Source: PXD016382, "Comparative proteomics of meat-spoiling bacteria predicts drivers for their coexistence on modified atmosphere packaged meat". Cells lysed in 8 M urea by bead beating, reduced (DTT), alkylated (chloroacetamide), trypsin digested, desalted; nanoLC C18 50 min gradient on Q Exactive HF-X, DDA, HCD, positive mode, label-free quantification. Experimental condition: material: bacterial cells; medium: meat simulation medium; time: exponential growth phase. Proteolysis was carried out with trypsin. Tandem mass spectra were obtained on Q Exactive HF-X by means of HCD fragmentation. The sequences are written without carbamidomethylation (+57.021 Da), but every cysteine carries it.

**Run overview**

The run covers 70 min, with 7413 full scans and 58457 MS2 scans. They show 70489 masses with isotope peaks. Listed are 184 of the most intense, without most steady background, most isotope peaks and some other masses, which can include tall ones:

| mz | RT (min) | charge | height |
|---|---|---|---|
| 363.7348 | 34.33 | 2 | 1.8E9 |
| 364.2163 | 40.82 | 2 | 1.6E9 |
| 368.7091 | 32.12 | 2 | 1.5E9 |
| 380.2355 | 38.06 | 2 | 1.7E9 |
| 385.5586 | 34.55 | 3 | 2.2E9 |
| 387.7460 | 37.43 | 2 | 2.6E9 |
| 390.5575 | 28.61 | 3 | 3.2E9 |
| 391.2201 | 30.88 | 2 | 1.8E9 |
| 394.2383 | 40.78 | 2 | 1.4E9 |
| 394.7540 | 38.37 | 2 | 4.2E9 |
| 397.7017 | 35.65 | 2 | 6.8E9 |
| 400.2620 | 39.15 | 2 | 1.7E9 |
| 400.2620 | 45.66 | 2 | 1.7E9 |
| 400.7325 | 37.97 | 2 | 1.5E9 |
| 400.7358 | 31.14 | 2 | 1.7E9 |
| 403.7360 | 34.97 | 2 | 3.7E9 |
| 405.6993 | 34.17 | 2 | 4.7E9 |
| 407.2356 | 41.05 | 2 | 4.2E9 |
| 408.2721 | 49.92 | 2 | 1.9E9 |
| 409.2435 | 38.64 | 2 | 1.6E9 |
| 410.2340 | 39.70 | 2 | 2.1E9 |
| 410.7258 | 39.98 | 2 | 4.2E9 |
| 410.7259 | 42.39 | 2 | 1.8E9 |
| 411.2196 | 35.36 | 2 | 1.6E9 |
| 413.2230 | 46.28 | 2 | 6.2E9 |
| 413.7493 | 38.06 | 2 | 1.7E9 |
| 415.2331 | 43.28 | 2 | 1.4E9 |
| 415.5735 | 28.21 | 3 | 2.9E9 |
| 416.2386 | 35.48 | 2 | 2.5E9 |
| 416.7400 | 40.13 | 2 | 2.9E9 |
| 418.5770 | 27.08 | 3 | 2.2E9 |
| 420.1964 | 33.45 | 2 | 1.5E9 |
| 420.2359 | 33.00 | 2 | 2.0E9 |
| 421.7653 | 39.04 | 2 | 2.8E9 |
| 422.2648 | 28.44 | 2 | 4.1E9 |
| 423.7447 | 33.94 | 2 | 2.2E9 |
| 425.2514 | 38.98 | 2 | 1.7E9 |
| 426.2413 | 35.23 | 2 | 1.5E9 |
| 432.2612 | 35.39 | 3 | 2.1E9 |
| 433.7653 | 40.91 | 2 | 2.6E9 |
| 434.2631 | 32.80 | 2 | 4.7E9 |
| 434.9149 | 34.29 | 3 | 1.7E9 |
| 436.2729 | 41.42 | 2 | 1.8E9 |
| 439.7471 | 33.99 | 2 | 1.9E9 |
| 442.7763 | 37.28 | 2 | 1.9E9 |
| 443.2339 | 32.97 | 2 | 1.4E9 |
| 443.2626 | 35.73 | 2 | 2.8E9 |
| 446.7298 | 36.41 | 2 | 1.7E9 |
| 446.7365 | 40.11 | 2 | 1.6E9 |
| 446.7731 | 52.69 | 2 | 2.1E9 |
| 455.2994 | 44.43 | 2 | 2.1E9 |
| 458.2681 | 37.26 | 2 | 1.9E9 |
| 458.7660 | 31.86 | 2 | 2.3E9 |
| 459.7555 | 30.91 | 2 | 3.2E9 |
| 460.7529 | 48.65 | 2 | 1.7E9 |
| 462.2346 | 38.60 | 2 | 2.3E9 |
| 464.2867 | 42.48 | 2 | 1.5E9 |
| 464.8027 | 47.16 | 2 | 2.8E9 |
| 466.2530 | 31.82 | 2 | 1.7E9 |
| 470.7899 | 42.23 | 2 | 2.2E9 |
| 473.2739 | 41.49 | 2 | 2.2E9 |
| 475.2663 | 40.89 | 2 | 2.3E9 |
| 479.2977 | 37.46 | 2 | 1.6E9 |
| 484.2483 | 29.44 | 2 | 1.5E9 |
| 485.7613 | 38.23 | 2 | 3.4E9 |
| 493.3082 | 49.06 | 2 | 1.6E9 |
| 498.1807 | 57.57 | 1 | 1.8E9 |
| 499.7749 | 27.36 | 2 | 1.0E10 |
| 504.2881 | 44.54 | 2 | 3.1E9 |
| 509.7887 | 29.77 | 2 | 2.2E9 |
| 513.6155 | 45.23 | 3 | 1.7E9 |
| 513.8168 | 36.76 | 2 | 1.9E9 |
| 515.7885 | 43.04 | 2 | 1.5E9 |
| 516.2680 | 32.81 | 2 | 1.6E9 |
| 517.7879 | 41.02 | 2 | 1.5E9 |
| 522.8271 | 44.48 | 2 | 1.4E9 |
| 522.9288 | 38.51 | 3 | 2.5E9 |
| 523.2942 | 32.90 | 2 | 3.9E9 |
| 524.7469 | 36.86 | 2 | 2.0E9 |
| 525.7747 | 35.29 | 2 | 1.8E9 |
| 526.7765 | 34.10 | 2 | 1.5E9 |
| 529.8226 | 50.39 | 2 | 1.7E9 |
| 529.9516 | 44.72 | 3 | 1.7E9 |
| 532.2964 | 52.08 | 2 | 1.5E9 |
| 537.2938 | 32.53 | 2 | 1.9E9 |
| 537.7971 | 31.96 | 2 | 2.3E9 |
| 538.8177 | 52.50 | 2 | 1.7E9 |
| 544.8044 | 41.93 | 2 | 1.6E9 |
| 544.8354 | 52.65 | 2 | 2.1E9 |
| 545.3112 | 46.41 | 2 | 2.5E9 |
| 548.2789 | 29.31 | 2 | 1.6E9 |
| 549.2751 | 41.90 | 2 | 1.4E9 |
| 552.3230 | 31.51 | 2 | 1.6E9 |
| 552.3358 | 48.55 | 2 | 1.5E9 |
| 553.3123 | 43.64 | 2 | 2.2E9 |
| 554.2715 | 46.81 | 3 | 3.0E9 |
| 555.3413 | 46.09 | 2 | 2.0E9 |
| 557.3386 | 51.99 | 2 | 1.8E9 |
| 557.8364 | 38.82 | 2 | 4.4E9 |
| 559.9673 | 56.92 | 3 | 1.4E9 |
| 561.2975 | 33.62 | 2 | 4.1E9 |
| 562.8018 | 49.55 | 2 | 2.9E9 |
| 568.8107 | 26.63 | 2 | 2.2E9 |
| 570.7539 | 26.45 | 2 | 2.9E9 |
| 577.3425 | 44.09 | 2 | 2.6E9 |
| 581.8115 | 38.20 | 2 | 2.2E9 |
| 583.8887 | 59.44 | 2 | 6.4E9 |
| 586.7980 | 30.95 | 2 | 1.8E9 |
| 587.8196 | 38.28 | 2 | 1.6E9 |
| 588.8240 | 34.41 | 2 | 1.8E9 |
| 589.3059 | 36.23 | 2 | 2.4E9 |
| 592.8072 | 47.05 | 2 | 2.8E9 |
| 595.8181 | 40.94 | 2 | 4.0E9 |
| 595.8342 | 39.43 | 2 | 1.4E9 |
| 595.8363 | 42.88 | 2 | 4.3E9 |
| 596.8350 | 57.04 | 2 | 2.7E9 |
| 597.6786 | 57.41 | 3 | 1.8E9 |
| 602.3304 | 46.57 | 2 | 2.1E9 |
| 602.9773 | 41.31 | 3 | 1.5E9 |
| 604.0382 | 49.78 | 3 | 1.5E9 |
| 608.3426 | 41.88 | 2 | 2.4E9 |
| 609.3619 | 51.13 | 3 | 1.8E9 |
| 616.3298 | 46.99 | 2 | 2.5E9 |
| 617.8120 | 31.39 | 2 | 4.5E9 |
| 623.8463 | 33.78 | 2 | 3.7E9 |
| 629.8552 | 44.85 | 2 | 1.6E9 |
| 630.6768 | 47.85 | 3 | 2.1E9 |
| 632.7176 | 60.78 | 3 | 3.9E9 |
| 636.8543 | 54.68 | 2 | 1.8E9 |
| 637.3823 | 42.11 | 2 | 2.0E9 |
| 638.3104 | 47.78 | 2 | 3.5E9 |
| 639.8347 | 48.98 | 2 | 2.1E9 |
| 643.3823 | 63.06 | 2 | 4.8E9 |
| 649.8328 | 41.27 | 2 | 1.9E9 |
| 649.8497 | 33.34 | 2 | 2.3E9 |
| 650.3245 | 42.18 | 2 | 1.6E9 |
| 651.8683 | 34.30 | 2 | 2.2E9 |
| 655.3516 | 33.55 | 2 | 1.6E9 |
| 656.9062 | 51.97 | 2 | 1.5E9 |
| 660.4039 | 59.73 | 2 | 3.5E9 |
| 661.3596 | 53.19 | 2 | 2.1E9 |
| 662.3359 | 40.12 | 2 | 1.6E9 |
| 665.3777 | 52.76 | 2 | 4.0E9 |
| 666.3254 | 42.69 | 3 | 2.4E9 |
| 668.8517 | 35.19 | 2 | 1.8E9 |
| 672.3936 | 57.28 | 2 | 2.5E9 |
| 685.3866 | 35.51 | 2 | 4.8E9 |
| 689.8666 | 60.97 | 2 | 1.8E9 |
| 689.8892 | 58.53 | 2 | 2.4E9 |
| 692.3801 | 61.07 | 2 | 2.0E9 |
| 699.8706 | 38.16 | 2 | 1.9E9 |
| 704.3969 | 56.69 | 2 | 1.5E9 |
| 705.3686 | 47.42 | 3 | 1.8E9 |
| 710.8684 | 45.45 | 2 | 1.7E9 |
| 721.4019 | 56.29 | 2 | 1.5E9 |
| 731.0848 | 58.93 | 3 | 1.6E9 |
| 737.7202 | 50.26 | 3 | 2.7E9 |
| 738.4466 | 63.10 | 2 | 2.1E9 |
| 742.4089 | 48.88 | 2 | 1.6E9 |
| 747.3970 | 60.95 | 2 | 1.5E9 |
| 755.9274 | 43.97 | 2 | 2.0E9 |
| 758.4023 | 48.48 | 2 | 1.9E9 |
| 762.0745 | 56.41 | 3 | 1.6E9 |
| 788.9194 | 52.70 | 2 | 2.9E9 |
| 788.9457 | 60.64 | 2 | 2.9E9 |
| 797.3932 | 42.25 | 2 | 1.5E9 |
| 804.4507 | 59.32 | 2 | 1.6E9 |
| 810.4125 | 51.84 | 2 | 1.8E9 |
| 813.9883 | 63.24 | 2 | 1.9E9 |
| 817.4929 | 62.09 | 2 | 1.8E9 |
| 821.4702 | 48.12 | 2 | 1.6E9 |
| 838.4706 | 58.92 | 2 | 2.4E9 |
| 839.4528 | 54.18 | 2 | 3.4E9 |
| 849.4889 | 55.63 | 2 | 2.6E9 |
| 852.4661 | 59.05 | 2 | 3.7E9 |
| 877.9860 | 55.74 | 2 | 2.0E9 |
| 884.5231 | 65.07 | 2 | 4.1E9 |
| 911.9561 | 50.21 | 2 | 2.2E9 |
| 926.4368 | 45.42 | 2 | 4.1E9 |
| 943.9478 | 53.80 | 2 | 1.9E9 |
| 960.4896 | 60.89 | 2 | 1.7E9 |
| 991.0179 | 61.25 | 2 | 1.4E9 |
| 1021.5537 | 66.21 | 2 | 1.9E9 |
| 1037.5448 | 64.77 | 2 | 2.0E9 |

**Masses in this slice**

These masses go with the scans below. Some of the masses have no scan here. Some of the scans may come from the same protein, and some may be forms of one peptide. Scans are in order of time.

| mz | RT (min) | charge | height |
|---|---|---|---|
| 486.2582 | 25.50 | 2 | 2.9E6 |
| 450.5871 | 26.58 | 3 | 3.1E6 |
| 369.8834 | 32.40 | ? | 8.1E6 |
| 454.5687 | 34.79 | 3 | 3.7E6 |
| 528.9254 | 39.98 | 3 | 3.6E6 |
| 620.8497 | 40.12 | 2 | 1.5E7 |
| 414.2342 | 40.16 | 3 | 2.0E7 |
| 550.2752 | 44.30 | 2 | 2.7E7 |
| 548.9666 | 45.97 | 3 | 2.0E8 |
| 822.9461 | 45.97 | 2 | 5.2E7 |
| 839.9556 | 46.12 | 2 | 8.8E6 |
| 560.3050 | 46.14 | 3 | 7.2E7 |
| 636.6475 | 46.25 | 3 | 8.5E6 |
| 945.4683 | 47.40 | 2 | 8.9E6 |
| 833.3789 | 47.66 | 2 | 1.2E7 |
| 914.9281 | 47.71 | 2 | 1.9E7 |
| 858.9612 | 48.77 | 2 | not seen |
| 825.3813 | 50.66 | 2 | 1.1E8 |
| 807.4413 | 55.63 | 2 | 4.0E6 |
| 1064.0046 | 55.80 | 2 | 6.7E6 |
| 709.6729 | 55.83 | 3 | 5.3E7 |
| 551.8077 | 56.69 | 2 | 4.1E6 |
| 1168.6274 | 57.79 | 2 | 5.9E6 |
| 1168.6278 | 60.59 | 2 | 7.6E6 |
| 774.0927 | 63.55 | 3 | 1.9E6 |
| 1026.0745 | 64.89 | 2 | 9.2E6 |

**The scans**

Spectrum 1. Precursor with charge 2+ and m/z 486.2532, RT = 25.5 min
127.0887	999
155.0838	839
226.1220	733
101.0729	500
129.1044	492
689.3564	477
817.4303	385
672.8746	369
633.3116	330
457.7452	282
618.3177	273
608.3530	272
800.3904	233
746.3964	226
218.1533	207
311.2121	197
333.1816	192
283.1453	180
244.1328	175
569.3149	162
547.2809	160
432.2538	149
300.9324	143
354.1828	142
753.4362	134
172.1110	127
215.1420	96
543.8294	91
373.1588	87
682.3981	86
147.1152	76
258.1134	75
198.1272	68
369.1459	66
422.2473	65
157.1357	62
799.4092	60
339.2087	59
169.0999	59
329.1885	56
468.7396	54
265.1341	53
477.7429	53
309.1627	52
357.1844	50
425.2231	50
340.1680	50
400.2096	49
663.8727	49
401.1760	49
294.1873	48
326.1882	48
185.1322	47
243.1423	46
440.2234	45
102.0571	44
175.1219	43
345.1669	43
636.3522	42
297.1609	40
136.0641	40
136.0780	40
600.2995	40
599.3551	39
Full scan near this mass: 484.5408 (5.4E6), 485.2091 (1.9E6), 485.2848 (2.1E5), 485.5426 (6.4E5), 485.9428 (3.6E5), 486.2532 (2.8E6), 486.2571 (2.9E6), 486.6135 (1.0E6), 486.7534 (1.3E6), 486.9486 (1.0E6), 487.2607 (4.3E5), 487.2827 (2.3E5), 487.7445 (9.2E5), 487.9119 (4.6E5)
Leading candidate: GPQAAN(+0.98)VDKA [99%]
From: Cold-shock protein (cspC, A0A1D2L855)
Fragment annotation:
101.07 → imm Q
127.09 → a2
155.08 → b2
218.15 → y2
258.11 → internal-AAN(+0.98)
265.13 → b3-H2O
283.15 → b3
297.16 → internal-PQA
326.19 → a4
333.18 → y3
354.18 → b4
357.18 → internal-AAN(+0.98)V
400.21 → y8-H2O 2+
401.18 → internal-AN(+0.98)VD
425.22 → b5
432.25 → y4
547.28 → y5
618.32 → y6
689.36 → y7
799.41 → y8-H2O
800.39 → y8-NH3

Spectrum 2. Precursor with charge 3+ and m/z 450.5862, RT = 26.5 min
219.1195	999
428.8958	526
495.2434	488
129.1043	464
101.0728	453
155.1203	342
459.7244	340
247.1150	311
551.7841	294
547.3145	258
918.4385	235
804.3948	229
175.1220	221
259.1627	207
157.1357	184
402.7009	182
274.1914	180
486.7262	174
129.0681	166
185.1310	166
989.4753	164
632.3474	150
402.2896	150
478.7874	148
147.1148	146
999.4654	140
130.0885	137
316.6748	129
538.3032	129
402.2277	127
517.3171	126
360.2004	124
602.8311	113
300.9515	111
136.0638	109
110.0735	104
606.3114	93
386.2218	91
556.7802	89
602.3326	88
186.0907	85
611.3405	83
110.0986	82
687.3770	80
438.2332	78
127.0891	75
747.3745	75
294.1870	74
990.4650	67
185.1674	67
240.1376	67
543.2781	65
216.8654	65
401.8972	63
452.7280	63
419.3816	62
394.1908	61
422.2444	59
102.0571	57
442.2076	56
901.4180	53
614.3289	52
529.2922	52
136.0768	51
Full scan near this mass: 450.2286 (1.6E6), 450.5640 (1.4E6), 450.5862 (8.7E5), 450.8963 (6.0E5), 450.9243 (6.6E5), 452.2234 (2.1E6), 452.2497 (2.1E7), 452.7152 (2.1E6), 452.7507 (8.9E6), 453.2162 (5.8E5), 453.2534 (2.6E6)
Leading candidate: GAQHLRPDLSQK [99%]
From: chorismate mutase (aroH, A0A291BZZ2)
Fragment annotation:
101.07 → a2
110.07 → imm H
129.07 → b2
129.10 → y1-H2O
130.09 → y1-NH3
147.11 → y1
394.19 → b4
422.24 → y7 2+
438.23 → b8 2+
478.79 → y8 2+
529.29 → b10-H2O 2+
547.31 → y9 2+
602.83 → y10-NH3 2+
611.34 → y10 2+
687.38 → y6
Likely co-fragmented peptide: M(+15.99)VIANGDDDKVR, charge 3, m/z 450.23; its peaks: y1 175.12, b2 247.12, y2 274.19, b3 360.20, y3 402.29, y4 517.32, y5 632.35, y6 747.37, y7 804.39, y8 918.44, y9 989.48

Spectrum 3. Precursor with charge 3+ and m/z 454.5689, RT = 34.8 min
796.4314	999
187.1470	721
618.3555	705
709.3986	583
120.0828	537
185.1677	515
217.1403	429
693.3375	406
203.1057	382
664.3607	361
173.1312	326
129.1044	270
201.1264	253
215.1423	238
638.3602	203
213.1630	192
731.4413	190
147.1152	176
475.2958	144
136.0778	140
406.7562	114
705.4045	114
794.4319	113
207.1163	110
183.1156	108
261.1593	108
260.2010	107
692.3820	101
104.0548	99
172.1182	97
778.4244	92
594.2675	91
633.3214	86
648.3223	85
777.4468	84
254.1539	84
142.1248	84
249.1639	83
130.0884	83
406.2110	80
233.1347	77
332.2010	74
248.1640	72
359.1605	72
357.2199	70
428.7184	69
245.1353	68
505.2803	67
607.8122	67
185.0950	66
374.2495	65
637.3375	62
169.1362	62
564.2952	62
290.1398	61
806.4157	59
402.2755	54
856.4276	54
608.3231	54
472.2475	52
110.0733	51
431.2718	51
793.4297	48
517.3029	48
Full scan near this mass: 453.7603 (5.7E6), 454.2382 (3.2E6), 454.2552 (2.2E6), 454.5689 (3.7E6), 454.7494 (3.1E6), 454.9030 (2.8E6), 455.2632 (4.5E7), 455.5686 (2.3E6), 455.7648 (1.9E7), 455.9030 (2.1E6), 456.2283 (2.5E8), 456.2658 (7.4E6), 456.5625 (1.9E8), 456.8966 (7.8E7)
Leading candidate: FSSALHESLENK [90%]
From: DNA alkylation repair protein (CNY62_05125, A0A291BXL2)
Fragment annotation:
110.07 → imm H
120.08 → imm F
129.10 → y1-H2O
130.09 → y1-NH3
147.12 → y1
207.12 → a2
261.16 → y2
428.72 → y7 2+
564.30 → y10 2+
607.81 → y11 2+
856.43 → y7

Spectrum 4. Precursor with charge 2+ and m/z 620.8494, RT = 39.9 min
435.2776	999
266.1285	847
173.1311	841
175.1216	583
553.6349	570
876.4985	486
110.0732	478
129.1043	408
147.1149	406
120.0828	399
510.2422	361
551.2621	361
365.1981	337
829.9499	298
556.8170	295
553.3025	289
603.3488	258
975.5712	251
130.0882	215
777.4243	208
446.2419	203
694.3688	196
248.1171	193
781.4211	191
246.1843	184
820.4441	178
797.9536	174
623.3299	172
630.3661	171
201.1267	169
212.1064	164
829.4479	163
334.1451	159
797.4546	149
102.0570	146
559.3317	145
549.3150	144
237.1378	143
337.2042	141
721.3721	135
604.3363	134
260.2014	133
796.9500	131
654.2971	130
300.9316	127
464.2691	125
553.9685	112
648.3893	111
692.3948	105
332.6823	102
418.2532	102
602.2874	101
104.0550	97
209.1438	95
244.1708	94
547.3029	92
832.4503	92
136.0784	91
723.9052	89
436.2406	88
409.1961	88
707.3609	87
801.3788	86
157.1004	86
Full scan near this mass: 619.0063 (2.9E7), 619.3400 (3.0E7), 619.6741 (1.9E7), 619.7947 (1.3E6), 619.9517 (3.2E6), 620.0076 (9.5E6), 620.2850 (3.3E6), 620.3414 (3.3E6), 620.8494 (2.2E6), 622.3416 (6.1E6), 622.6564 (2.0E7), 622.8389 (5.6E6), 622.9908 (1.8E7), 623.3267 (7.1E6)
Leading candidate: GAHVVEVGTMIK [99%]
From: Aspartokinase (CNY62_02760, A0A1D2LTU5)
Fragment annotation:
102.06 → imm E
104.06 → imm M
110.07 → imm H
129.10 → y1-H2O
130.09 → y1-NH3
147.11 → y1
248.12 → b3-H2O
260.20 → y2
266.13 → b3
337.20 → a4
365.20 → b4
464.27 → b5
549.32 → y5
556.82 → y10 2+
648.39 → y6
777.42 → y7
832.45 → b9-H2O
876.50 → y8
975.57 → y9

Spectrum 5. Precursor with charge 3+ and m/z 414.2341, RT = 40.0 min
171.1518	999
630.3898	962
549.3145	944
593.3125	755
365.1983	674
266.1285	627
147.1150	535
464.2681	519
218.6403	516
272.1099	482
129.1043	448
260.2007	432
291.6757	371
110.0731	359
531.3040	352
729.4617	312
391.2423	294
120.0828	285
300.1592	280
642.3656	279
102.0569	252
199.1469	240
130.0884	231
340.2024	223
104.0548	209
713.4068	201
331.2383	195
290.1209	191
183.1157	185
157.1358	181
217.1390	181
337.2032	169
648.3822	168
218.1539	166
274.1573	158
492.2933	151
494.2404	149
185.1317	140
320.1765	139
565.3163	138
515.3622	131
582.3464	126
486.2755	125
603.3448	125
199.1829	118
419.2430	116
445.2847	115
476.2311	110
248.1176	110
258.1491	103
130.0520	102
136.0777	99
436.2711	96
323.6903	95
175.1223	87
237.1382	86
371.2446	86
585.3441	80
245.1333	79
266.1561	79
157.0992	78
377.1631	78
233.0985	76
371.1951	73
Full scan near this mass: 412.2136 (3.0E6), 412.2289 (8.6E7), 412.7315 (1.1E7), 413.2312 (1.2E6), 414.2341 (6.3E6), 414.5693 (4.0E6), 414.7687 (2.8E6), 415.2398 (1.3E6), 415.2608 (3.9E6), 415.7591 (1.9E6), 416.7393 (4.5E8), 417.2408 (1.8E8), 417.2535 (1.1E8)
Same neutral mass as scan 4, at another charge and at about the same time. Recurring here: scan 4's b3, b4, b5, y1, y2, y5 and y6.
Leading candidate: GAHVVEVGTMIK [99%]
From: Aspartokinase (CNY62_02760, A0A1D2LTU5)
Fragment annotation:
102.06 → imm E
104.05 → imm M
110.07 → imm H
129.10 → y1-H2O
130.09 → y1-NH3
147.12 → y1
248.12 → b3-H2O
258.15 → internal-VGT
260.20 → y2
266.13 → b3
266.16 → y5-H2O 2+
272.11 → internal-GTM-H2O
290.12 → internal-GTM
337.20 → a4
365.20 → b4
391.24 → y3
436.27 → a5
464.27 → b5
492.29 → y4
531.30 → y5-H2O
549.31 → y5
565.32 → a6
593.31 → b6
648.38 → y6
Likely co-fragmented peptide: VVDALIAK, charge 2, m/z 414.77; its peaks: b2 199.15, y2 218.15, y3 331.24, y5 515.36, y6 630.39, y7 729.46

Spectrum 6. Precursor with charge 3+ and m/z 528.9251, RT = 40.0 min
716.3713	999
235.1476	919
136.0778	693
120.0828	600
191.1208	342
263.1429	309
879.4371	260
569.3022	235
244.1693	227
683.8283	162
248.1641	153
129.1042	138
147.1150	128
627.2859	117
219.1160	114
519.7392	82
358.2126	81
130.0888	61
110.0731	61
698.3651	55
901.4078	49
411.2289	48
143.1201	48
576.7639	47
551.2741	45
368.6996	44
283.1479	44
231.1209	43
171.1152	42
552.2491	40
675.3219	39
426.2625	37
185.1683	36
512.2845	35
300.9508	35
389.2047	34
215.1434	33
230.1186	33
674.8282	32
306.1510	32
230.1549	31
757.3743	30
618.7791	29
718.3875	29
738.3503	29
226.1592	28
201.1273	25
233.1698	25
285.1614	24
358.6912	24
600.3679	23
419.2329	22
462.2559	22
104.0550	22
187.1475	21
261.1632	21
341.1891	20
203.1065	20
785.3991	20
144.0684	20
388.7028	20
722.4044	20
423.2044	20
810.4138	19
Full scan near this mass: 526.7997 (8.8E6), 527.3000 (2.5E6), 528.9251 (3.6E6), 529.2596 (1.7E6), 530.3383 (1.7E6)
Leading candidate: AFLTNHYEETMTK [99%]
From: DNA alkylation repair protein (CNY62_05125, A0A291BXL2)
Fragment annotation:
104.06 → imm M
110.07 → imm H
120.08 → imm F
129.10 → y1-H2O
130.09 → y1-NH3
136.08 → imm Y
147.12 → y1
191.12 → a2
219.12 → b2
230.15 → y2-H2O
248.16 → y2
519.74 → y8 2+
576.76 → y9 2+
618.78 → y10-NH3 2+
627.29 → y10 2+
674.83 → y11-H2O 2+
675.32 → y11-NH3 2+
683.83 → y11 2+
738.35 → y6
901.41 → y7

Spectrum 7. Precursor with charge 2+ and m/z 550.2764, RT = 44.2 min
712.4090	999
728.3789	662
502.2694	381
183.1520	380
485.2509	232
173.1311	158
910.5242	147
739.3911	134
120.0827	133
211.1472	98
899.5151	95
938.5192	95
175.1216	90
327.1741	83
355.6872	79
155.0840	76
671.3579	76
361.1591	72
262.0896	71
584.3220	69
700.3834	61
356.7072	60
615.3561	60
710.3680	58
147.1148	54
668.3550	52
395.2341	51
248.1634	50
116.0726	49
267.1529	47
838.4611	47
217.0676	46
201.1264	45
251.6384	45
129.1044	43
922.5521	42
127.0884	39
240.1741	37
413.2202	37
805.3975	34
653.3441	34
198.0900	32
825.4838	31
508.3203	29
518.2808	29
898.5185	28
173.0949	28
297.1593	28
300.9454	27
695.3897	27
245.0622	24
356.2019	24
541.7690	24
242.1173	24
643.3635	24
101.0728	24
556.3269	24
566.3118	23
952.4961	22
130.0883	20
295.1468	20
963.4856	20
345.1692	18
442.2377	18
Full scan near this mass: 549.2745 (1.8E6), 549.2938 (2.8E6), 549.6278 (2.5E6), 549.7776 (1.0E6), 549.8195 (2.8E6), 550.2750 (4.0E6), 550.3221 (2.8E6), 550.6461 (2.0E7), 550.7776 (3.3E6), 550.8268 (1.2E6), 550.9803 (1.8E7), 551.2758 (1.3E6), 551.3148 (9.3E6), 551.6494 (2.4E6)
Leading candidate: M(+15.99)NVACIFTK [90%]
From: Aspartokinase (CNY62_02760, A0A1D2LTU5)
Fragment annotation:
120.08 → imm F
129.10 → y1-H2O
130.09 → y1-NH3
147.11 → y1
198.09 → b2-CH4SO
245.06 → b2-NH3
248.16 → y2
262.09 → b2
297.16 → b3-CH4SO
361.16 → b3
395.23 → y3
508.32 → y4
668.36 → y5
739.39 → y6
838.46 → y7
Likely co-fragmented peptide: RAGAEVSGPIPLPTER, charge 3, m/z 550.65; its peaks: y1 175.12, b5 485.25, y4 502.27, b6 584.32, y5 615.36, b7 671.36, y6 712.41, b8 728.38, y8 922.55, b10 938.52

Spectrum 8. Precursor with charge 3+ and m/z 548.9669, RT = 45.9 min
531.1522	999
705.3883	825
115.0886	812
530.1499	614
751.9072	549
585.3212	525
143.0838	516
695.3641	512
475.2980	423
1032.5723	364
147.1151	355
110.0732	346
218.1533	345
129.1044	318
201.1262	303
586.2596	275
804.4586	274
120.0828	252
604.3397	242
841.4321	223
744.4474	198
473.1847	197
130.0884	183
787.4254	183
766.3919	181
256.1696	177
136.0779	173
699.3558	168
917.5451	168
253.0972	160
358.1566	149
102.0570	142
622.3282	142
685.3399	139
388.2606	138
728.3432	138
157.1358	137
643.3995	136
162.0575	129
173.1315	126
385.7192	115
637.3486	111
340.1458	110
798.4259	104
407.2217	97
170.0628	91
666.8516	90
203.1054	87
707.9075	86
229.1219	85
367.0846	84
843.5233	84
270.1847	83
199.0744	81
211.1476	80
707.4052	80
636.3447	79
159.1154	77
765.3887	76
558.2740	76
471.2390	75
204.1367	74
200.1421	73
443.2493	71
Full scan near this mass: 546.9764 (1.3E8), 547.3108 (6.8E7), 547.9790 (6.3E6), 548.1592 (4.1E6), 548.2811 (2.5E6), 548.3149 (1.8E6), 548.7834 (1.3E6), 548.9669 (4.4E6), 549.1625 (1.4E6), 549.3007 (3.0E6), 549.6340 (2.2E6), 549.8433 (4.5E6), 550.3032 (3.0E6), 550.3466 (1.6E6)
Leading candidate: AAIGYHDLVTESGLAK [99%]
From: Aspartokinase (CNY62_02760, A0A1D2LTU5)
Fragment annotation:
102.06 → imm E
110.07 → imm H
115.09 → a2
129.10 → y1-H2O
130.09 → y1-NH3
136.08 → imm Y
143.08 → b2
147.12 → y1
200.14 → y2-H2O
201.13 → y2-NH3
218.15 → y2
229.12 → internal-DL
253.10 → internal-HD
256.17 → b3
358.16 → internal-GYH
388.26 → y4
471.24 → internal-IGYH
473.18 → internal-GYHD
475.30 → y5
585.32 → y11 2+
604.34 → y6
666.85 → y12 2+
695.36 → y13 2+
705.39 → y7
728.34 → b7
751.91 → y14 2+
787.43 → y15 2+
804.46 → y8
841.43 → b8
917.55 → y9
1032.57 → y10

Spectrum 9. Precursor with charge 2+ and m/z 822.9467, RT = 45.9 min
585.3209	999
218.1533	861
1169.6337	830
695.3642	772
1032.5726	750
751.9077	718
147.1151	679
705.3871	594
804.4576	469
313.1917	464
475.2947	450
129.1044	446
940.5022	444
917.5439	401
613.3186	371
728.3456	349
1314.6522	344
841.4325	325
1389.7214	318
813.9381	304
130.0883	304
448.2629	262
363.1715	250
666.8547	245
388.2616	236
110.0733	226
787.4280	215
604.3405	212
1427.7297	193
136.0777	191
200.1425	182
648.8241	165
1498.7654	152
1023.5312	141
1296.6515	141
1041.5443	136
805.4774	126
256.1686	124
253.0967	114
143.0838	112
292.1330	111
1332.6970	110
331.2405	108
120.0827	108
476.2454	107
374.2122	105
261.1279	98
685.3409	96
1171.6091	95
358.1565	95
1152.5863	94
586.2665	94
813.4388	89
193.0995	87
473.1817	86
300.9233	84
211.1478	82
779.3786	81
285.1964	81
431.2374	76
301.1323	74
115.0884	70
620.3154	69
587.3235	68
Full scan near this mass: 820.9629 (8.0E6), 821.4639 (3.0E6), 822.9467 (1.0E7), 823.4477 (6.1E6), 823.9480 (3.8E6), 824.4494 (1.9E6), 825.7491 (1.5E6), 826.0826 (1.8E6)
Same neutral mass as scan 8, in a different charge state and at about the same time. Shared peaks include scan 8's y8, y9, y10, y11 2+, y12 2+, y13 2+, y14 2+ and y15 2+.
Leading candidate: AAIGYHDLVTESGLAK [99%]
From: Aspartokinase (CNY62_02760, A0A1D2LTU5)
Fragment annotation:
110.07 → imm H
115.09 → a2
129.10 → y1-H2O
130.09 → y1-NH3
136.08 → imm Y
143.08 → b2
147.12 → y1
200.14 → y2-H2O
218.15 → y2
253.10 → internal-HD
256.17 → b3
285.20 → a4
301.13 → internal-YH
313.19 → b4
331.24 → y3
358.16 → internal-GYH
388.26 → y4
473.18 → internal-GYHD
475.29 → y5
585.32 → y11 2+
604.34 → y6
613.32 → b6
620.32 → b12-H2O 2+
648.82 → b13-H2O 2+
666.85 → y12 2+
695.36 → y13 2+
705.39 → y7
728.35 → b7
751.91 → y14 2+
787.43 → y15 2+
804.46 → y8
813.44 → a8
813.94 → precursor-H2O 2+
841.43 → b8
917.54 → y9
940.50 → b9
1032.57 → y10
1041.54 → b10
1152.59 → b11-H2O
1169.63 → y11
1296.65 → b13-H2O
1314.65 → b13
1332.70 → y12
1389.72 → y13
1427.73 → b14
1498.77 → b15

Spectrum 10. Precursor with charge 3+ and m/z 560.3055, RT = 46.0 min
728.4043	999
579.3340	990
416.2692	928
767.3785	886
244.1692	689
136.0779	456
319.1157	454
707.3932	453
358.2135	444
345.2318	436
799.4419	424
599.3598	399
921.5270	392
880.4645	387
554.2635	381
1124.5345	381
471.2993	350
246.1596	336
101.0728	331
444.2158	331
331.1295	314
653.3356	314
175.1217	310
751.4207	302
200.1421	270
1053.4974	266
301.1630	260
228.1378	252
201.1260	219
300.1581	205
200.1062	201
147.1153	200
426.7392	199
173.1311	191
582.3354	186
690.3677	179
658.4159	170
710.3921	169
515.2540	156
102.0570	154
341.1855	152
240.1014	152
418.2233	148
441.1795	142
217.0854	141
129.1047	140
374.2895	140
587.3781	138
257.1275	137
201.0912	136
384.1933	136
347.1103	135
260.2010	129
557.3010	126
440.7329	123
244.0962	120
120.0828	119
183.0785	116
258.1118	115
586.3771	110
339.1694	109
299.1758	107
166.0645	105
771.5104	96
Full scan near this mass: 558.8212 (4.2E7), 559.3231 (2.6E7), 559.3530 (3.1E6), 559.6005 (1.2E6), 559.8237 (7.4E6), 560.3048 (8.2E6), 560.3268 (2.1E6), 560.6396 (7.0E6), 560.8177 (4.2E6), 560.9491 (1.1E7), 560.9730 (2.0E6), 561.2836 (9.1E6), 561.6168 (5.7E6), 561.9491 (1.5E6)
Leading candidate: STDHLVNLAEQINPK [99%]
From: Aspartokinase (CNY62_02760, A0A1D2LTU5)
Fragment annotation:
101.07 → imm Q
102.06 → imm E
129.10 → y1-H2O
147.12 → y1
244.17 → y2
299.18 → internal-NLA
341.19 → y3-NH3
358.21 → y3
384.19 → b7 2+
440.73 → b8 2+
441.18 → b4
471.30 → y4
554.26 → b5
582.34 → y5-NH3
599.36 → y5
653.34 → b6
710.39 → y6-H2O
728.40 → y6
767.38 → b7
799.44 → y7
880.46 → b8

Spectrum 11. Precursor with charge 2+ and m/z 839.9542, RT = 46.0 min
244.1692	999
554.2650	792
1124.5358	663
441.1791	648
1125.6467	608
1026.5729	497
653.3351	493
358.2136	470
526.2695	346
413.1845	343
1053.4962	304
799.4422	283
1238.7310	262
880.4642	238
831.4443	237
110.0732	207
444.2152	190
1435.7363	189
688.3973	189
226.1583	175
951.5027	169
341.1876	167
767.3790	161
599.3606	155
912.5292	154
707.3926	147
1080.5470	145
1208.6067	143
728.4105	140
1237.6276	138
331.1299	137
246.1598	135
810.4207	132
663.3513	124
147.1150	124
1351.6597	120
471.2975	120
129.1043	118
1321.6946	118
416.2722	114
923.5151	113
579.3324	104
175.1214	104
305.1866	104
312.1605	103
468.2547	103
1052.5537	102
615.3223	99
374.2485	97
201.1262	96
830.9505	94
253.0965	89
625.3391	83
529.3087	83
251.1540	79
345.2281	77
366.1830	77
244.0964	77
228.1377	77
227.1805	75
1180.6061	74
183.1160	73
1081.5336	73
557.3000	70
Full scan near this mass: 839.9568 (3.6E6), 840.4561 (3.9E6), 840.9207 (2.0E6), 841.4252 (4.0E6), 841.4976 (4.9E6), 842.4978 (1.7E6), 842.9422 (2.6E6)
The same neutral mass as scan 10, at another charge and at about the same time. The peaks in common include that scan's b8, y1, y2, y3, y4, y5, y6 and y7.
Leading candidate: STDHLVNLAEQINPK [99%]
From: Aspartokinase (CNY62_02760, A0A1D2LTU5)
Fragment annotation:
110.07 → imm H
129.10 → y1-H2O
147.12 → y1
226.16 → y2-H2O
228.14 → internal-NL
244.17 → y2
251.15 → internal-HL
253.10 → internal-DH
341.19 → y3-NH3
358.21 → y3
366.18 → internal-DHL
413.18 → a4
441.18 → b4
471.30 → y4
526.27 → a5
554.27 → b5
599.36 → y5
625.34 → a6
653.34 → b6
688.40 → y12 2+
728.41 → y6
767.38 → b7
799.44 → y7
830.95 → precursor-H2O 2+
831.44 → precursor-NH3 2+
880.46 → b8
912.53 → y8
951.50 → b9
1026.57 → y9
1080.55 → b10
1125.65 → y10
1208.61 → b11
1238.73 → y11
1321.69 → b12
1435.74 → b13
Likely co-fragmented peptide: GLSNEQELFSQSSVR, charge 2, m/z 840.93; its peaks: y1 175.12, y6 663.35, y7 810.42, y9 1052.55, y10 1180.61

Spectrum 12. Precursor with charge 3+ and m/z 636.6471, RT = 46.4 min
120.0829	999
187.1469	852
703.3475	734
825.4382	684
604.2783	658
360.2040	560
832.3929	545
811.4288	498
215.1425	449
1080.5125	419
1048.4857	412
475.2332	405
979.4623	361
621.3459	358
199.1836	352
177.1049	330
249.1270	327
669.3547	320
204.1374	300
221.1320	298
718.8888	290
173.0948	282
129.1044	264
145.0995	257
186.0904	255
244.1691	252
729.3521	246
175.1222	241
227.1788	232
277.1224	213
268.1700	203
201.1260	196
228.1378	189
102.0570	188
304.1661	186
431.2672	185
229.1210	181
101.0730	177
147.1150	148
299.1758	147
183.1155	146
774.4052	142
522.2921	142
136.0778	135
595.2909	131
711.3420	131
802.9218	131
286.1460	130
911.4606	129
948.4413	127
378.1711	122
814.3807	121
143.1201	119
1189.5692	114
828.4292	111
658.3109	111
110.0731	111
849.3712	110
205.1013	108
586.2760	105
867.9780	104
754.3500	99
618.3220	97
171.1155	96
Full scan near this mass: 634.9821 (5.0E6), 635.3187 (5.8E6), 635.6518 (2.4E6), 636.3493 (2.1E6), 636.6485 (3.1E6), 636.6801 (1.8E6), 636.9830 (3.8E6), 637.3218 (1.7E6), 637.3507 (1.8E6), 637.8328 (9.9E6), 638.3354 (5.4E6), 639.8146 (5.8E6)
Leading candidate: TLEEGQAVTFEVEDGQR [99%]
From: Cold-shock protein (cspC, A0A1D2L855)
Fragment annotation:
101.07 → imm Q
102.06 → imm E
120.08 → imm F
143.12 → internal-AV-CO
171.12 → internal-AV
175.12 → y1
183.12 → internal-VT-H2O
186.09 → internal-GQ
187.15 → a2
201.13 → internal-VT
215.14 → b2
221.13 → internal-TF-CO
229.12 → internal-EV
249.13 → internal-TF
277.12 → internal-FE
299.18 → internal-QAV
360.20 → y3
378.17 → internal-TFE
475.23 → y4
604.28 → y5
658.31 → b6
703.35 → y6
711.34 → b7-H2O
729.35 → b7
814.38 → y7-H2O
828.43 → b8
832.39 → y7
911.46 → b9-H2O
979.46 → y8
1080.51 → y9

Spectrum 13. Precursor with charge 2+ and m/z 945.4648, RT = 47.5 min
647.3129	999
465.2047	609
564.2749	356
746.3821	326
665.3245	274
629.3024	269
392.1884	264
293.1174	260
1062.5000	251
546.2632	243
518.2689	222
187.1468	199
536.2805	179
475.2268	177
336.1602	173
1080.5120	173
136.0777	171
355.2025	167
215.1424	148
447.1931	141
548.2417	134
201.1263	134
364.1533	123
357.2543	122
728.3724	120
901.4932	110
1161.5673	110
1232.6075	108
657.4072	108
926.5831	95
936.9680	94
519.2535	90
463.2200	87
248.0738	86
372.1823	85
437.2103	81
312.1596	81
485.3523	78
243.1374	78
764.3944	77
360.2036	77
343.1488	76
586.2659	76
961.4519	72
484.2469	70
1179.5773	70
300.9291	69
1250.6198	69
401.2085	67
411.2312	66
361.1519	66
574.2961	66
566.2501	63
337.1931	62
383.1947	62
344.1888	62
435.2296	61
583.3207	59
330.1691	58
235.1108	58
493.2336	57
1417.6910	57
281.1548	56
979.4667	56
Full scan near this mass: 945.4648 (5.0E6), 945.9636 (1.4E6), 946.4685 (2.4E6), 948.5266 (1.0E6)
Leading candidate: unidentified

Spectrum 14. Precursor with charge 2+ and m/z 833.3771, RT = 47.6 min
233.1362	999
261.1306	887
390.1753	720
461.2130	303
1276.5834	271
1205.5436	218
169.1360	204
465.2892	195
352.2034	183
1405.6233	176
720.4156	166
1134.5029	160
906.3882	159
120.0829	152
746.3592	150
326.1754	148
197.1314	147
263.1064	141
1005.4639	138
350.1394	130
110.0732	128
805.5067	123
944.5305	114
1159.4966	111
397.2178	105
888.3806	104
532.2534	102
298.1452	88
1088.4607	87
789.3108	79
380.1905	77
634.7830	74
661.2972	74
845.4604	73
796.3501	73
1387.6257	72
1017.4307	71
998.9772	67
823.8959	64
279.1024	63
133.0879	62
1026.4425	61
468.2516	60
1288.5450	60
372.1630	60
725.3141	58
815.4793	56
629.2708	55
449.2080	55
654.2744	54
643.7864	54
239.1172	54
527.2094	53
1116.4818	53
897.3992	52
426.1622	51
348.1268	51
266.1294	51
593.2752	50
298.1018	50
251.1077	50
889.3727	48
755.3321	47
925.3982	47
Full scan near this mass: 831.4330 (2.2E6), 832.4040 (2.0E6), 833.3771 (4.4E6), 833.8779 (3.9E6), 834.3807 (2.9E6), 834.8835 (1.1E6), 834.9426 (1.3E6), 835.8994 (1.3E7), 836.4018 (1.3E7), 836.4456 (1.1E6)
Leading candidate: M(+15.99)LEAAEVCHQTFDV [99%]
From: Aspartokinase (CNY62_02760, A0A1D2LTU5)
Fragment annotation:
110.07 → imm H
120.08 → imm F
197.13 → b2-CH4SO
233.14 → a2
261.13 → b2
263.11 → internal-FD
266.13 → internal-HQ
298.10 → internal-CH
326.18 → b3-CH4SO
372.16 → b3-H2O
380.19 → y3
390.18 → b3
426.16 → internal-CHQ
461.21 → b4
468.25 → b5-CH4SO
527.21 → internal-CHQT
532.25 → b5
634.78 → b11-H2O 2+
643.79 → b11 2+
661.30 → b6
746.36 → y6
888.38 → y7-H2O
889.37 → y7-NH3
906.39 → y7
1005.46 → y8
1116.48 → y9-H2O
1134.50 → y9
1205.54 → y10
1276.58 → y11
1387.63 → y12-H2O
1405.62 → y12

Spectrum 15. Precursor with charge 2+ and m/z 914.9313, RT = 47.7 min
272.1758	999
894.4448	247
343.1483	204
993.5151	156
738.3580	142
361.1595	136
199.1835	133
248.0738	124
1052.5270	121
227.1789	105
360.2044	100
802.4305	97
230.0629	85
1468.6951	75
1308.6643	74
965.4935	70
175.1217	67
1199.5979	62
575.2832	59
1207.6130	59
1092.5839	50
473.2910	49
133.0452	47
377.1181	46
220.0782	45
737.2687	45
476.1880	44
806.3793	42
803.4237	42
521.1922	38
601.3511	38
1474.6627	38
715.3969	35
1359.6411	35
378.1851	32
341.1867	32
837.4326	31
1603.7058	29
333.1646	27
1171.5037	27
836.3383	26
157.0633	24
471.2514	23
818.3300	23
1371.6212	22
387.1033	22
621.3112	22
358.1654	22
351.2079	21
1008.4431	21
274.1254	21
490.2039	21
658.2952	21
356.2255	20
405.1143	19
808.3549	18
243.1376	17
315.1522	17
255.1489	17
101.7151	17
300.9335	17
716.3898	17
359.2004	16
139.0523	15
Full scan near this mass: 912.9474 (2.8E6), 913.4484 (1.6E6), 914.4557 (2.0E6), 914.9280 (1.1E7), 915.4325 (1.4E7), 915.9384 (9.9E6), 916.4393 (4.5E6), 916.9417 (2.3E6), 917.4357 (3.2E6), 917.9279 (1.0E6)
Leading candidate: CSICTDVVGVYTSDPR [99%]
From: Aspartokinase (CNY62_02760, A0A1D2LTU5)
Fragment annotation:
133.05 → a1
175.12 → y1
220.08 → a2
230.06 → b2-H2O
248.07 → b2
255.15 → y2-NH3
272.18 → y2
274.13 → internal-IC
333.16 → a3
343.15 → b3-H2O
361.16 → b3
377.12 → internal-CTD
476.19 → internal-CTDV
490.20 → internal-ICTD
521.19 → b4
575.28 → y5
737.27 → b6
738.36 → y6
818.33 → b7-H2O
836.34 → b7
894.44 → y8
993.52 → y9
1092.58 → y10
1207.61 → y11
1308.66 → y12
1468.70 → y13
Likely co-fragmented peptide: ILEDCFSYSNQLGQR, charge 2, m/z 915.44; its peaks: b2 227.18, b3 356.23, y3 360.20, b4 471.25, y4 473.29, y5 601.35, y6 715.40, y7 802.43, y8 965.49, y9 1052.53, y10 1199.60, y12 1474.66, y13 1603.71

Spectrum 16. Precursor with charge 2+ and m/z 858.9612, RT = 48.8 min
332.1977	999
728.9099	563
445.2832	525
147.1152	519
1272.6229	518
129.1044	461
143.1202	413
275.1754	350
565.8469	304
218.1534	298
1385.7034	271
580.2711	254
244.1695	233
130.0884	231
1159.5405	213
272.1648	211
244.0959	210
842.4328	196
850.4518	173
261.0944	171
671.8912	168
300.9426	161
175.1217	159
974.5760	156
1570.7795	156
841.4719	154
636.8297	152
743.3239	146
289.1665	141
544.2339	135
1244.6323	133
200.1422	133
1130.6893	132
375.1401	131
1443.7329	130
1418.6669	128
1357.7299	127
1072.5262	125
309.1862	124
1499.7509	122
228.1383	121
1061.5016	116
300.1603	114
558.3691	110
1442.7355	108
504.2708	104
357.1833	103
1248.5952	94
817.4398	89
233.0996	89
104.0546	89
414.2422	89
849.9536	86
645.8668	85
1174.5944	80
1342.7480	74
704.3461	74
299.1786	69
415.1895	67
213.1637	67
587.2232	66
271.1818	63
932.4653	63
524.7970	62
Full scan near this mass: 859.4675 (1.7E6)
Leading candidate: none found

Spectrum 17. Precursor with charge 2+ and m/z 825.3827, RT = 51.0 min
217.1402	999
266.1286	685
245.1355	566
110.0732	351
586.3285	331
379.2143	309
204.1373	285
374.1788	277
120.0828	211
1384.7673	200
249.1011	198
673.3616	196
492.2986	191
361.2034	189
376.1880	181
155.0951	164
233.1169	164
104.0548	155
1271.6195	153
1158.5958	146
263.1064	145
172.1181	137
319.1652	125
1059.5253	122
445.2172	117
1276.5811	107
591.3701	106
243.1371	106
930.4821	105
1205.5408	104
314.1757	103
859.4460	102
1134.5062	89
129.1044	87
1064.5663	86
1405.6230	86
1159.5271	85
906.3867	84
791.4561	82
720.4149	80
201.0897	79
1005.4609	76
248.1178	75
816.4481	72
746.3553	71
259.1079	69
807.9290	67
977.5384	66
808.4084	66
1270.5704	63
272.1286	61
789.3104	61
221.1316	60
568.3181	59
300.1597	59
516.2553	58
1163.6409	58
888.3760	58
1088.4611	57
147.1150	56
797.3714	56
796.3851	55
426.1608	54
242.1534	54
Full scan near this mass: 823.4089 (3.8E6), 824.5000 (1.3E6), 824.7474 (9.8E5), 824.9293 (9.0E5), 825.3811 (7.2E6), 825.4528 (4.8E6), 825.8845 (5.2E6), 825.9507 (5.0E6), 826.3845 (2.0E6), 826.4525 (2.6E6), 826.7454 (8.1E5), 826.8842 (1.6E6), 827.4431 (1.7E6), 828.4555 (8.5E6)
Against scan 14, this peptide measures about 15.99 Da lighter. The peaks in common include scan 14's y6, y7, y8, y9, y10, y11 and y12. Shifted by that mass: that scan's b2 to 245.14, b3 to 374.18, b4 to 445.22, b5 to 516.26.
Leading candidate: MLEAAEVCHQTFDV [99%]
From: Aspartokinase (CNY62_02760, A0A1D2LTU5)
Fragment annotation:
104.05 → imm M
110.07 → imm H
120.08 → imm F
217.14 → a2
233.12 → y2
245.14 → b2
272.13 → internal-EAA
300.16 → internal-AEV
314.18 → internal-LEA
374.18 → b3
426.16 → internal-CHQ
445.22 → b4
516.26 → b5
746.36 → y6
888.38 → y7-H2O
906.39 → y7
1005.46 → y8
1134.51 → y9
1205.54 → y10
1270.57 → b11
1276.58 → y11
1405.62 → y12

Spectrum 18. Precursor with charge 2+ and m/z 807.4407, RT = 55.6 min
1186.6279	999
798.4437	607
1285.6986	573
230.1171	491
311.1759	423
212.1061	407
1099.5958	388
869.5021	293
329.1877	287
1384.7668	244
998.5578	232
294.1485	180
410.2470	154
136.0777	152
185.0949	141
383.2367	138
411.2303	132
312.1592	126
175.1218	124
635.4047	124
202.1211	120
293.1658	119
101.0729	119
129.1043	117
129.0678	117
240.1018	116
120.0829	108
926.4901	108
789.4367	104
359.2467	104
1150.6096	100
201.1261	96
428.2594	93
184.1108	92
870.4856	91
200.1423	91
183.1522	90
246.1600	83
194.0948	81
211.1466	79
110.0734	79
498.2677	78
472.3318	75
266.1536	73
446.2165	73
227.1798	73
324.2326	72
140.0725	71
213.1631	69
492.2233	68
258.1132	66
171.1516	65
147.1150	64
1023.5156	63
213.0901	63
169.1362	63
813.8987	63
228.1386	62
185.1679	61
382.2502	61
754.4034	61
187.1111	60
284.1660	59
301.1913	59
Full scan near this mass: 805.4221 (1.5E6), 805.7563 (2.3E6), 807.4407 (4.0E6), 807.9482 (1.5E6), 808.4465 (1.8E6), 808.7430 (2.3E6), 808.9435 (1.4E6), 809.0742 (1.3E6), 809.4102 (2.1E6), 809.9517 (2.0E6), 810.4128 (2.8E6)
Leading candidate: QTVVSTEAYYLLAR [99%]
From: N-acetyltransferase (CNY62_03755, A0A291BWM2)
Fragment annotation:
101.07 → a1
136.08 → imm Y
175.12 → y1
187.11 → internal-VS
201.13 → internal-TV
202.12 → a2
212.11 → b2-H2O
213.09 → b2-NH3
227.18 → internal-LL
230.12 → b2
246.16 → y2
301.19 → a3
311.18 → b3-H2O
312.16 → b3-NH3
329.19 → b3
359.25 → y3
410.25 → b4-H2O
411.23 → b4-NH3
428.26 → b4
472.33 → y4
498.27 → b5-NH3
798.44 → precursor-H2O 2+
869.50 → y7
1099.60 → y9
1186.63 → y10
1285.70 → y11
1384.77 → y12

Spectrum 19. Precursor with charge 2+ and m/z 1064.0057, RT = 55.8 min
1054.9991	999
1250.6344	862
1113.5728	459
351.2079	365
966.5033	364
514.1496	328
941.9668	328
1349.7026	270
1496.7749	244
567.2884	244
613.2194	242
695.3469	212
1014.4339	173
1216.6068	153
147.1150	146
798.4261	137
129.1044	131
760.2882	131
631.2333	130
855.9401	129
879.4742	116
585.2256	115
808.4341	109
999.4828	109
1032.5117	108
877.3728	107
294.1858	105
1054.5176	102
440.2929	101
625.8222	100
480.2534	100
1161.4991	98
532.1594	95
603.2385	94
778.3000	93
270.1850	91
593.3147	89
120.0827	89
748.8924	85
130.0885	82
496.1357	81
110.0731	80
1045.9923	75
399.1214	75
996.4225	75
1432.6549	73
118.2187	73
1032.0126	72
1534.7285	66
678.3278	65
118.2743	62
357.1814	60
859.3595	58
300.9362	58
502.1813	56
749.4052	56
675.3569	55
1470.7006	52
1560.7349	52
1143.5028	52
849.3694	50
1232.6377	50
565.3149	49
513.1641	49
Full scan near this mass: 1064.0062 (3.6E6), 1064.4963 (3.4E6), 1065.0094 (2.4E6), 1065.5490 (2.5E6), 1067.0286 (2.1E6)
Leading candidate: EN(+0.98)GDDVFVHFSAIQSEGFK [99%]
From: Cold-shock protein (cspC, A0A1D2L855)
Fragment annotation:
110.07 → imm H
120.08 → imm F
129.10 → y1-H2O
130.09 → y1-NH3
147.12 → y1
294.19 → y2
351.21 → y3
399.12 → b4-H2O
480.25 → y4
514.15 → b5-H2O
532.16 → b5
567.29 → y5
603.24 → a6
613.22 → b6-H2O
625.82 → y11 2+
631.23 → b6
675.36 → y12 2+
695.35 → y6
748.89 → y13 2+
760.29 → b7-H2O
778.30 → b7
798.43 → y14 2+
808.43 → y7
855.94 → y15 2+
859.36 → b8-H2O
877.37 → b8
879.47 → y8
941.97 → y17 2+
966.50 → y9
996.42 → b9-H2O
999.48 → y18 2+
1014.43 → b9
1055.00 → precursor-H2O 2+
1113.57 → y10
1161.50 → b10
1250.63 → y11
1349.70 → y12
1432.65 → b13
1496.77 → y13

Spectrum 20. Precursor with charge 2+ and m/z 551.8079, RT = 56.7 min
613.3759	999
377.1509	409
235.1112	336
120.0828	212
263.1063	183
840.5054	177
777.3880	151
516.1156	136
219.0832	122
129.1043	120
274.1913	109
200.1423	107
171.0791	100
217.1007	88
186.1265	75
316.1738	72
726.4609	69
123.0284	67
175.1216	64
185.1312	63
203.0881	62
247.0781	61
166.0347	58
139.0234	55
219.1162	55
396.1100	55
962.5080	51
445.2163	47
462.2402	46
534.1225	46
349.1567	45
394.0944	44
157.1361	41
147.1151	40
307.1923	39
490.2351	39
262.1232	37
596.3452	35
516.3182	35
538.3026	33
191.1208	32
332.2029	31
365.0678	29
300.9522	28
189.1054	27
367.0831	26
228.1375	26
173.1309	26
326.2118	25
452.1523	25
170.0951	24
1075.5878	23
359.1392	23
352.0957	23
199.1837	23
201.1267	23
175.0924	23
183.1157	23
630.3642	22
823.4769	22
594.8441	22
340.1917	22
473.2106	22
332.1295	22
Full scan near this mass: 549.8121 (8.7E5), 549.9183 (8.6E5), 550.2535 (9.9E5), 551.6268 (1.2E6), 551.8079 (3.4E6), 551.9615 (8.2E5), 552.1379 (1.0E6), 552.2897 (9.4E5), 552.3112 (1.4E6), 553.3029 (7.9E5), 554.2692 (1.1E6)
Leading candidate: N(+0.98)FNIPLEVR [98%]
From: Aspartokinase (CNY62_02760, A0A1D2LTU5)
Fragment annotation:
120.08 → imm F
175.12 → y1
200.14 → internal-NI-CO
228.14 → internal-NI
235.11 → a2
262.12 → internal-FN
263.11 → b2
274.19 → y2
307.19 → y5 2+
340.19 → internal-PLE
349.16 → a3
359.14 → b3-H2O
377.15 → b3
462.24 → a4
473.21 → b4-NH3
490.24 → b4
516.32 → y4
596.35 → y5-NH3
613.38 → y5
726.46 → y6
823.48 → y7-NH3
840.51 → y7

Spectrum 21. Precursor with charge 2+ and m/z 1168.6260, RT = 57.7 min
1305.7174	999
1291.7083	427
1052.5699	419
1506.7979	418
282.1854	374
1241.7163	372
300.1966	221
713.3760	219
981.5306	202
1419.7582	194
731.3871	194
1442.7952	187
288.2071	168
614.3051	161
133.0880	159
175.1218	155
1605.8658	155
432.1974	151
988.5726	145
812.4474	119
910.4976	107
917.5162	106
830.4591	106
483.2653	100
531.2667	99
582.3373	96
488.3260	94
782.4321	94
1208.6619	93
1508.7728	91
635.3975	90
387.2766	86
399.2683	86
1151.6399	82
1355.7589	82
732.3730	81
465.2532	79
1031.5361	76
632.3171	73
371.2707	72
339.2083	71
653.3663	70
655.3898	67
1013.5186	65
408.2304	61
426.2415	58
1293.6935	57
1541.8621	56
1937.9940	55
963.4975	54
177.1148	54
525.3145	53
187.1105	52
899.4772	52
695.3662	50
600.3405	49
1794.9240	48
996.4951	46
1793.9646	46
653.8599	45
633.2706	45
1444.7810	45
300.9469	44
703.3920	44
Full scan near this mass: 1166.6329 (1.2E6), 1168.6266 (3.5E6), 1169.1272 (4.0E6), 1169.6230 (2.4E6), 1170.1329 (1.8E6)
Leading candidate: VSIVGSGMVSNPGVAAQM(+15.99)FTVLR [99%]
From: Aspartokinase (CNY62_02760, A0A1D2LTU5)
Fragment annotation:
175.12 → y1
187.11 → b2
282.19 → b3-H2O
288.21 → y2
300.20 → b3
371.27 → a4
387.28 → y3
399.27 → b4
432.20 → internal-MVSN
488.33 → y4
525.31 → b6-H2O
582.34 → b7-H2O
600.34 → b7
635.40 → y5
653.37 → y12 2+
703.39 → a8
713.38 → b8-H2O
731.39 → b8
782.43 → y6
812.45 → b9-H2O
830.46 → b9
899.48 → b10-H2O
910.50 → y7
981.53 → y8
988.57 → y9-CH4SO
1013.52 → b11-H2O
1031.54 → b11
1052.57 → y9
1151.64 → y10
1208.66 → y11
1241.72 → y12-CH4SO
1305.72 → y12
1355.76 → y13-CH4SO
1419.76 → y13
1442.80 → y14-CH4SO
1506.80 → y14
1541.86 → y15-CH4SO
1605.87 → y15
1937.99 → y19

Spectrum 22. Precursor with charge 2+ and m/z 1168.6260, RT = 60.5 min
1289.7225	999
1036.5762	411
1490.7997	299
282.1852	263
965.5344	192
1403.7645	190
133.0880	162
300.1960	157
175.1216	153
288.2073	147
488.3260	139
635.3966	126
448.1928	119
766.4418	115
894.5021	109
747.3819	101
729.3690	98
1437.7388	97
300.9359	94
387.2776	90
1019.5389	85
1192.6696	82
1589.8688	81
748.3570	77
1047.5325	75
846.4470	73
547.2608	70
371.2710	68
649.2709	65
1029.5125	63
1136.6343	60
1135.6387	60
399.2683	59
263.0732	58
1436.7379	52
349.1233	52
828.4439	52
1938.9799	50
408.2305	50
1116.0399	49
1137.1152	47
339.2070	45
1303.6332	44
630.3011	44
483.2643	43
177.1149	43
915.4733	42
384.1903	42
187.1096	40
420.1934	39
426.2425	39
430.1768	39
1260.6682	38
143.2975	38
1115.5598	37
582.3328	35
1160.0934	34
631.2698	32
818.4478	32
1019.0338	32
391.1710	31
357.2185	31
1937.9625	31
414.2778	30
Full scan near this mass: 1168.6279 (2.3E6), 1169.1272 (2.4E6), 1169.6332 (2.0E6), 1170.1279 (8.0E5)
Same precursor as scan 21, but 3 min later. A modification may sit on another residue here, which would move the fragments between the two sites. Shared peaks include scan 21's b2, b3, b4, y1, y2, y3, y4 and y5.
Leading candidate: VSIVGSGM(+15.99)VSNPGVAAQMFTVLR [99%]
From: Aspartokinase (CNY62_02760, A0A1D2LTU5)
Fragment annotation:
175.12 → y1
187.11 → b2
282.19 → b3-H2O
288.21 → y2
300.20 → b3
349.12 → internal-GSGM(+15.99)
357.22 → internal-SIVG
371.27 → a4
387.28 → y3
391.17 → internal-SGM(+15.99)V
399.27 → b4
448.19 → internal-M(+15.99)VSN
488.33 → y4
582.33 → b7-H2O
635.40 → y5
729.37 → b8-H2O
747.38 → b8
766.44 → y6
828.44 → b9-H2O
846.45 → b9
894.50 → y7
915.47 → b10-H2O
965.53 → y8
1019.03 → y20 2+
1019.54 → a11
1029.51 → b11-H2O
1036.58 → y9
1047.53 → b11
1135.64 → y10
1136.63 → y10 isotope
1192.67 → y11
1289.72 → y12
1403.76 → y13
1490.80 → y14
1589.87 → y15

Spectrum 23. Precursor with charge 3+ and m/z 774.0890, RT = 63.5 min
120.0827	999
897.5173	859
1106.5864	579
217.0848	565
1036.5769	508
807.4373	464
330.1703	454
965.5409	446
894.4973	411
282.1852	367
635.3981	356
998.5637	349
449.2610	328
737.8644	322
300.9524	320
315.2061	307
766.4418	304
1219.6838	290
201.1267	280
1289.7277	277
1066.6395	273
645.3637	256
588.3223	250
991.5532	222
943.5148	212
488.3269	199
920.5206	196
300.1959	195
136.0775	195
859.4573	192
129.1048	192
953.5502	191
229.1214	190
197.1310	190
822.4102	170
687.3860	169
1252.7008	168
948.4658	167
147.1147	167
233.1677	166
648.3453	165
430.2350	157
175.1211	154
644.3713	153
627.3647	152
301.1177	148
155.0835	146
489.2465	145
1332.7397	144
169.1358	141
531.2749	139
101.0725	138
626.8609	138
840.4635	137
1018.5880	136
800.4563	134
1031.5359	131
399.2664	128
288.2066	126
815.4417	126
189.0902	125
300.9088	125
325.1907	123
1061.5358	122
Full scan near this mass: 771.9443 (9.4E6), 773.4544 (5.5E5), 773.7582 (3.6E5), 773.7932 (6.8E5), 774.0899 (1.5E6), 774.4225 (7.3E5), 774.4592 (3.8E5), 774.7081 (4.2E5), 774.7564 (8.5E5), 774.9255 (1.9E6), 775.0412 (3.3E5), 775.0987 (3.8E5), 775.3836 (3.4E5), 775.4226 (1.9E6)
Against scan 21, this peptide measures about 15.99 Da lighter. Recurring here: that scan's b3, b4, b11, y1, y2, y4 and y5. Shifted by that mass: scan 21's y6 to 766.44, y7 to 894.50, y8 to 965.54, y9 to 1036.58, y12 to 1289.73.
Leading candidate: VSIVGSGMVSNPGVAAQMFTVLR [99%]
From: Aspartokinase (CNY62_02760, A0A1D2LTU5)
Fragment annotation:
101.07 → imm Q
120.08 → imm F
175.12 → y1
282.19 → b3-H2O
288.21 → y2
300.20 → b3
325.19 → internal-PGVA
399.27 → b4
488.33 → y4
588.32 → y11-NH3 2+
635.40 → y5
645.36 → y12 2+
766.44 → y6
894.50 → y7
965.54 → y8
1031.54 → b11
1036.58 → y9
1289.73 → y12
Likely co-fragmented peptide: SELLDALYTLDPAK, charge 2, m/z 774.93; its peaks: y1 147.11, b2 217.08, y3 315.21, b3 330.17, y4 430.24, y6 644.37, y7 807.44, y8 920.52, y10 1106.59, y11 1219.68

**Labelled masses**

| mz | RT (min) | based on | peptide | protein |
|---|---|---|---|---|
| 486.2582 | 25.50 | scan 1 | GPQAAN(+0.98)VDKA | cspC |
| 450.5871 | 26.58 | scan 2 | GAQHLRPDLSQK | aroH |
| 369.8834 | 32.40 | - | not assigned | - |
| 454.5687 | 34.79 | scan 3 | FSSALHESLENK | DNA alkylation repair protein (A0A291BXL2) |
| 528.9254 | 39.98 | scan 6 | AFLTNHYEETMTK | DNA alkylation repair protein (A0A291BXL2) |
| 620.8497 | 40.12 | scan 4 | GAHVVEVGTMIK | Aspartokinase (A0A1D2LTU5) |
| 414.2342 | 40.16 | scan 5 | GAHVVEVGTMIK | Aspartokinase (A0A1D2LTU5) |
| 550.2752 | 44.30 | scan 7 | M(+15.99)NVACIFTK | Aspartokinase (A0A1D2LTU5) |
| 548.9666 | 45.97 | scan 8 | AAIGYHDLVTESGLAK | Aspartokinase (A0A1D2LTU5) |
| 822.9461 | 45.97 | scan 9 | AAIGYHDLVTESGLAK | Aspartokinase (A0A1D2LTU5) |
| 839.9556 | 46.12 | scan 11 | STDHLVNLAEQINPK | Aspartokinase (A0A1D2LTU5) |
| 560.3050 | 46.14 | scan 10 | STDHLVNLAEQINPK | Aspartokinase (A0A1D2LTU5) |
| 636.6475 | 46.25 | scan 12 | TLEEGQAVTFEVEDGQR | cspC |
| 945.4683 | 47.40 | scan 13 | not assigned | - |
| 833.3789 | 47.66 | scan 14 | M(+15.99)LEAAEVCHQTFDV | Aspartokinase (A0A1D2LTU5) |
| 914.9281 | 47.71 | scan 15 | CSICTDVVGVYTSDPR | Aspartokinase (A0A1D2LTU5) |
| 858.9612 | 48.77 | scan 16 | not assigned | - |
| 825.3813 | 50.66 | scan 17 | MLEAAEVCHQTFDV | Aspartokinase (A0A1D2LTU5) |
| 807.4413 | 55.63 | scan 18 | QTVVSTEAYYLLAR | N-acetyltransferase (A0A291BWM2) |
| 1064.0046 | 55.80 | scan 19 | EN(+0.98)GDDVFVHFSAIQSEGFK | cspC |
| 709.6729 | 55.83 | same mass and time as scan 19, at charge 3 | EN(+0.98)GDDVFVHFSAIQSEGFK | cspC |
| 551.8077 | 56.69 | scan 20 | N(+0.98)FNIPLEVR | Aspartokinase (A0A1D2LTU5) |
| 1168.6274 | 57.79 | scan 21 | VSIVGSGMVSNPGVAAQM(+15.99)FTVLR | Aspartokinase (A0A1D2LTU5) |
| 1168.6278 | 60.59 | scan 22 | VSIVGSGM(+15.99)VSNPGVAAQMFTVLR | Aspartokinase (A0A1D2LTU5) |
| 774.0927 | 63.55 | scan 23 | VSIVGSGMVSNPGVAAQMFTVLR | Aspartokinase (A0A1D2LTU5) |
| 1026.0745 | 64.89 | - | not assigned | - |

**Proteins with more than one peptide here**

- Scans 1, 12 and 19: 3 peptides of Cold-shock protein (cspC, A0A1D2L855). These scans cover residues 21-66 of its 66 residues.
- Scans 3 and 6: 2 peptides of DNA alkylation repair protein (CNY62_05125, A0A291BXL2). These scans cover residues 53-64 and 122-134 of its 365 residues.
- Scans 4, 5, 7, 8, 9, 10, 11, 14, 15, 17, 20, 21, 22 and 23: 8 peptides of Aspartokinase (CNY62_02760, A0A1D2LTU5). These scans cover residues 46-60, 169-184, 221-241, 274-282, 327-365 and 390-403 of its 403 residues.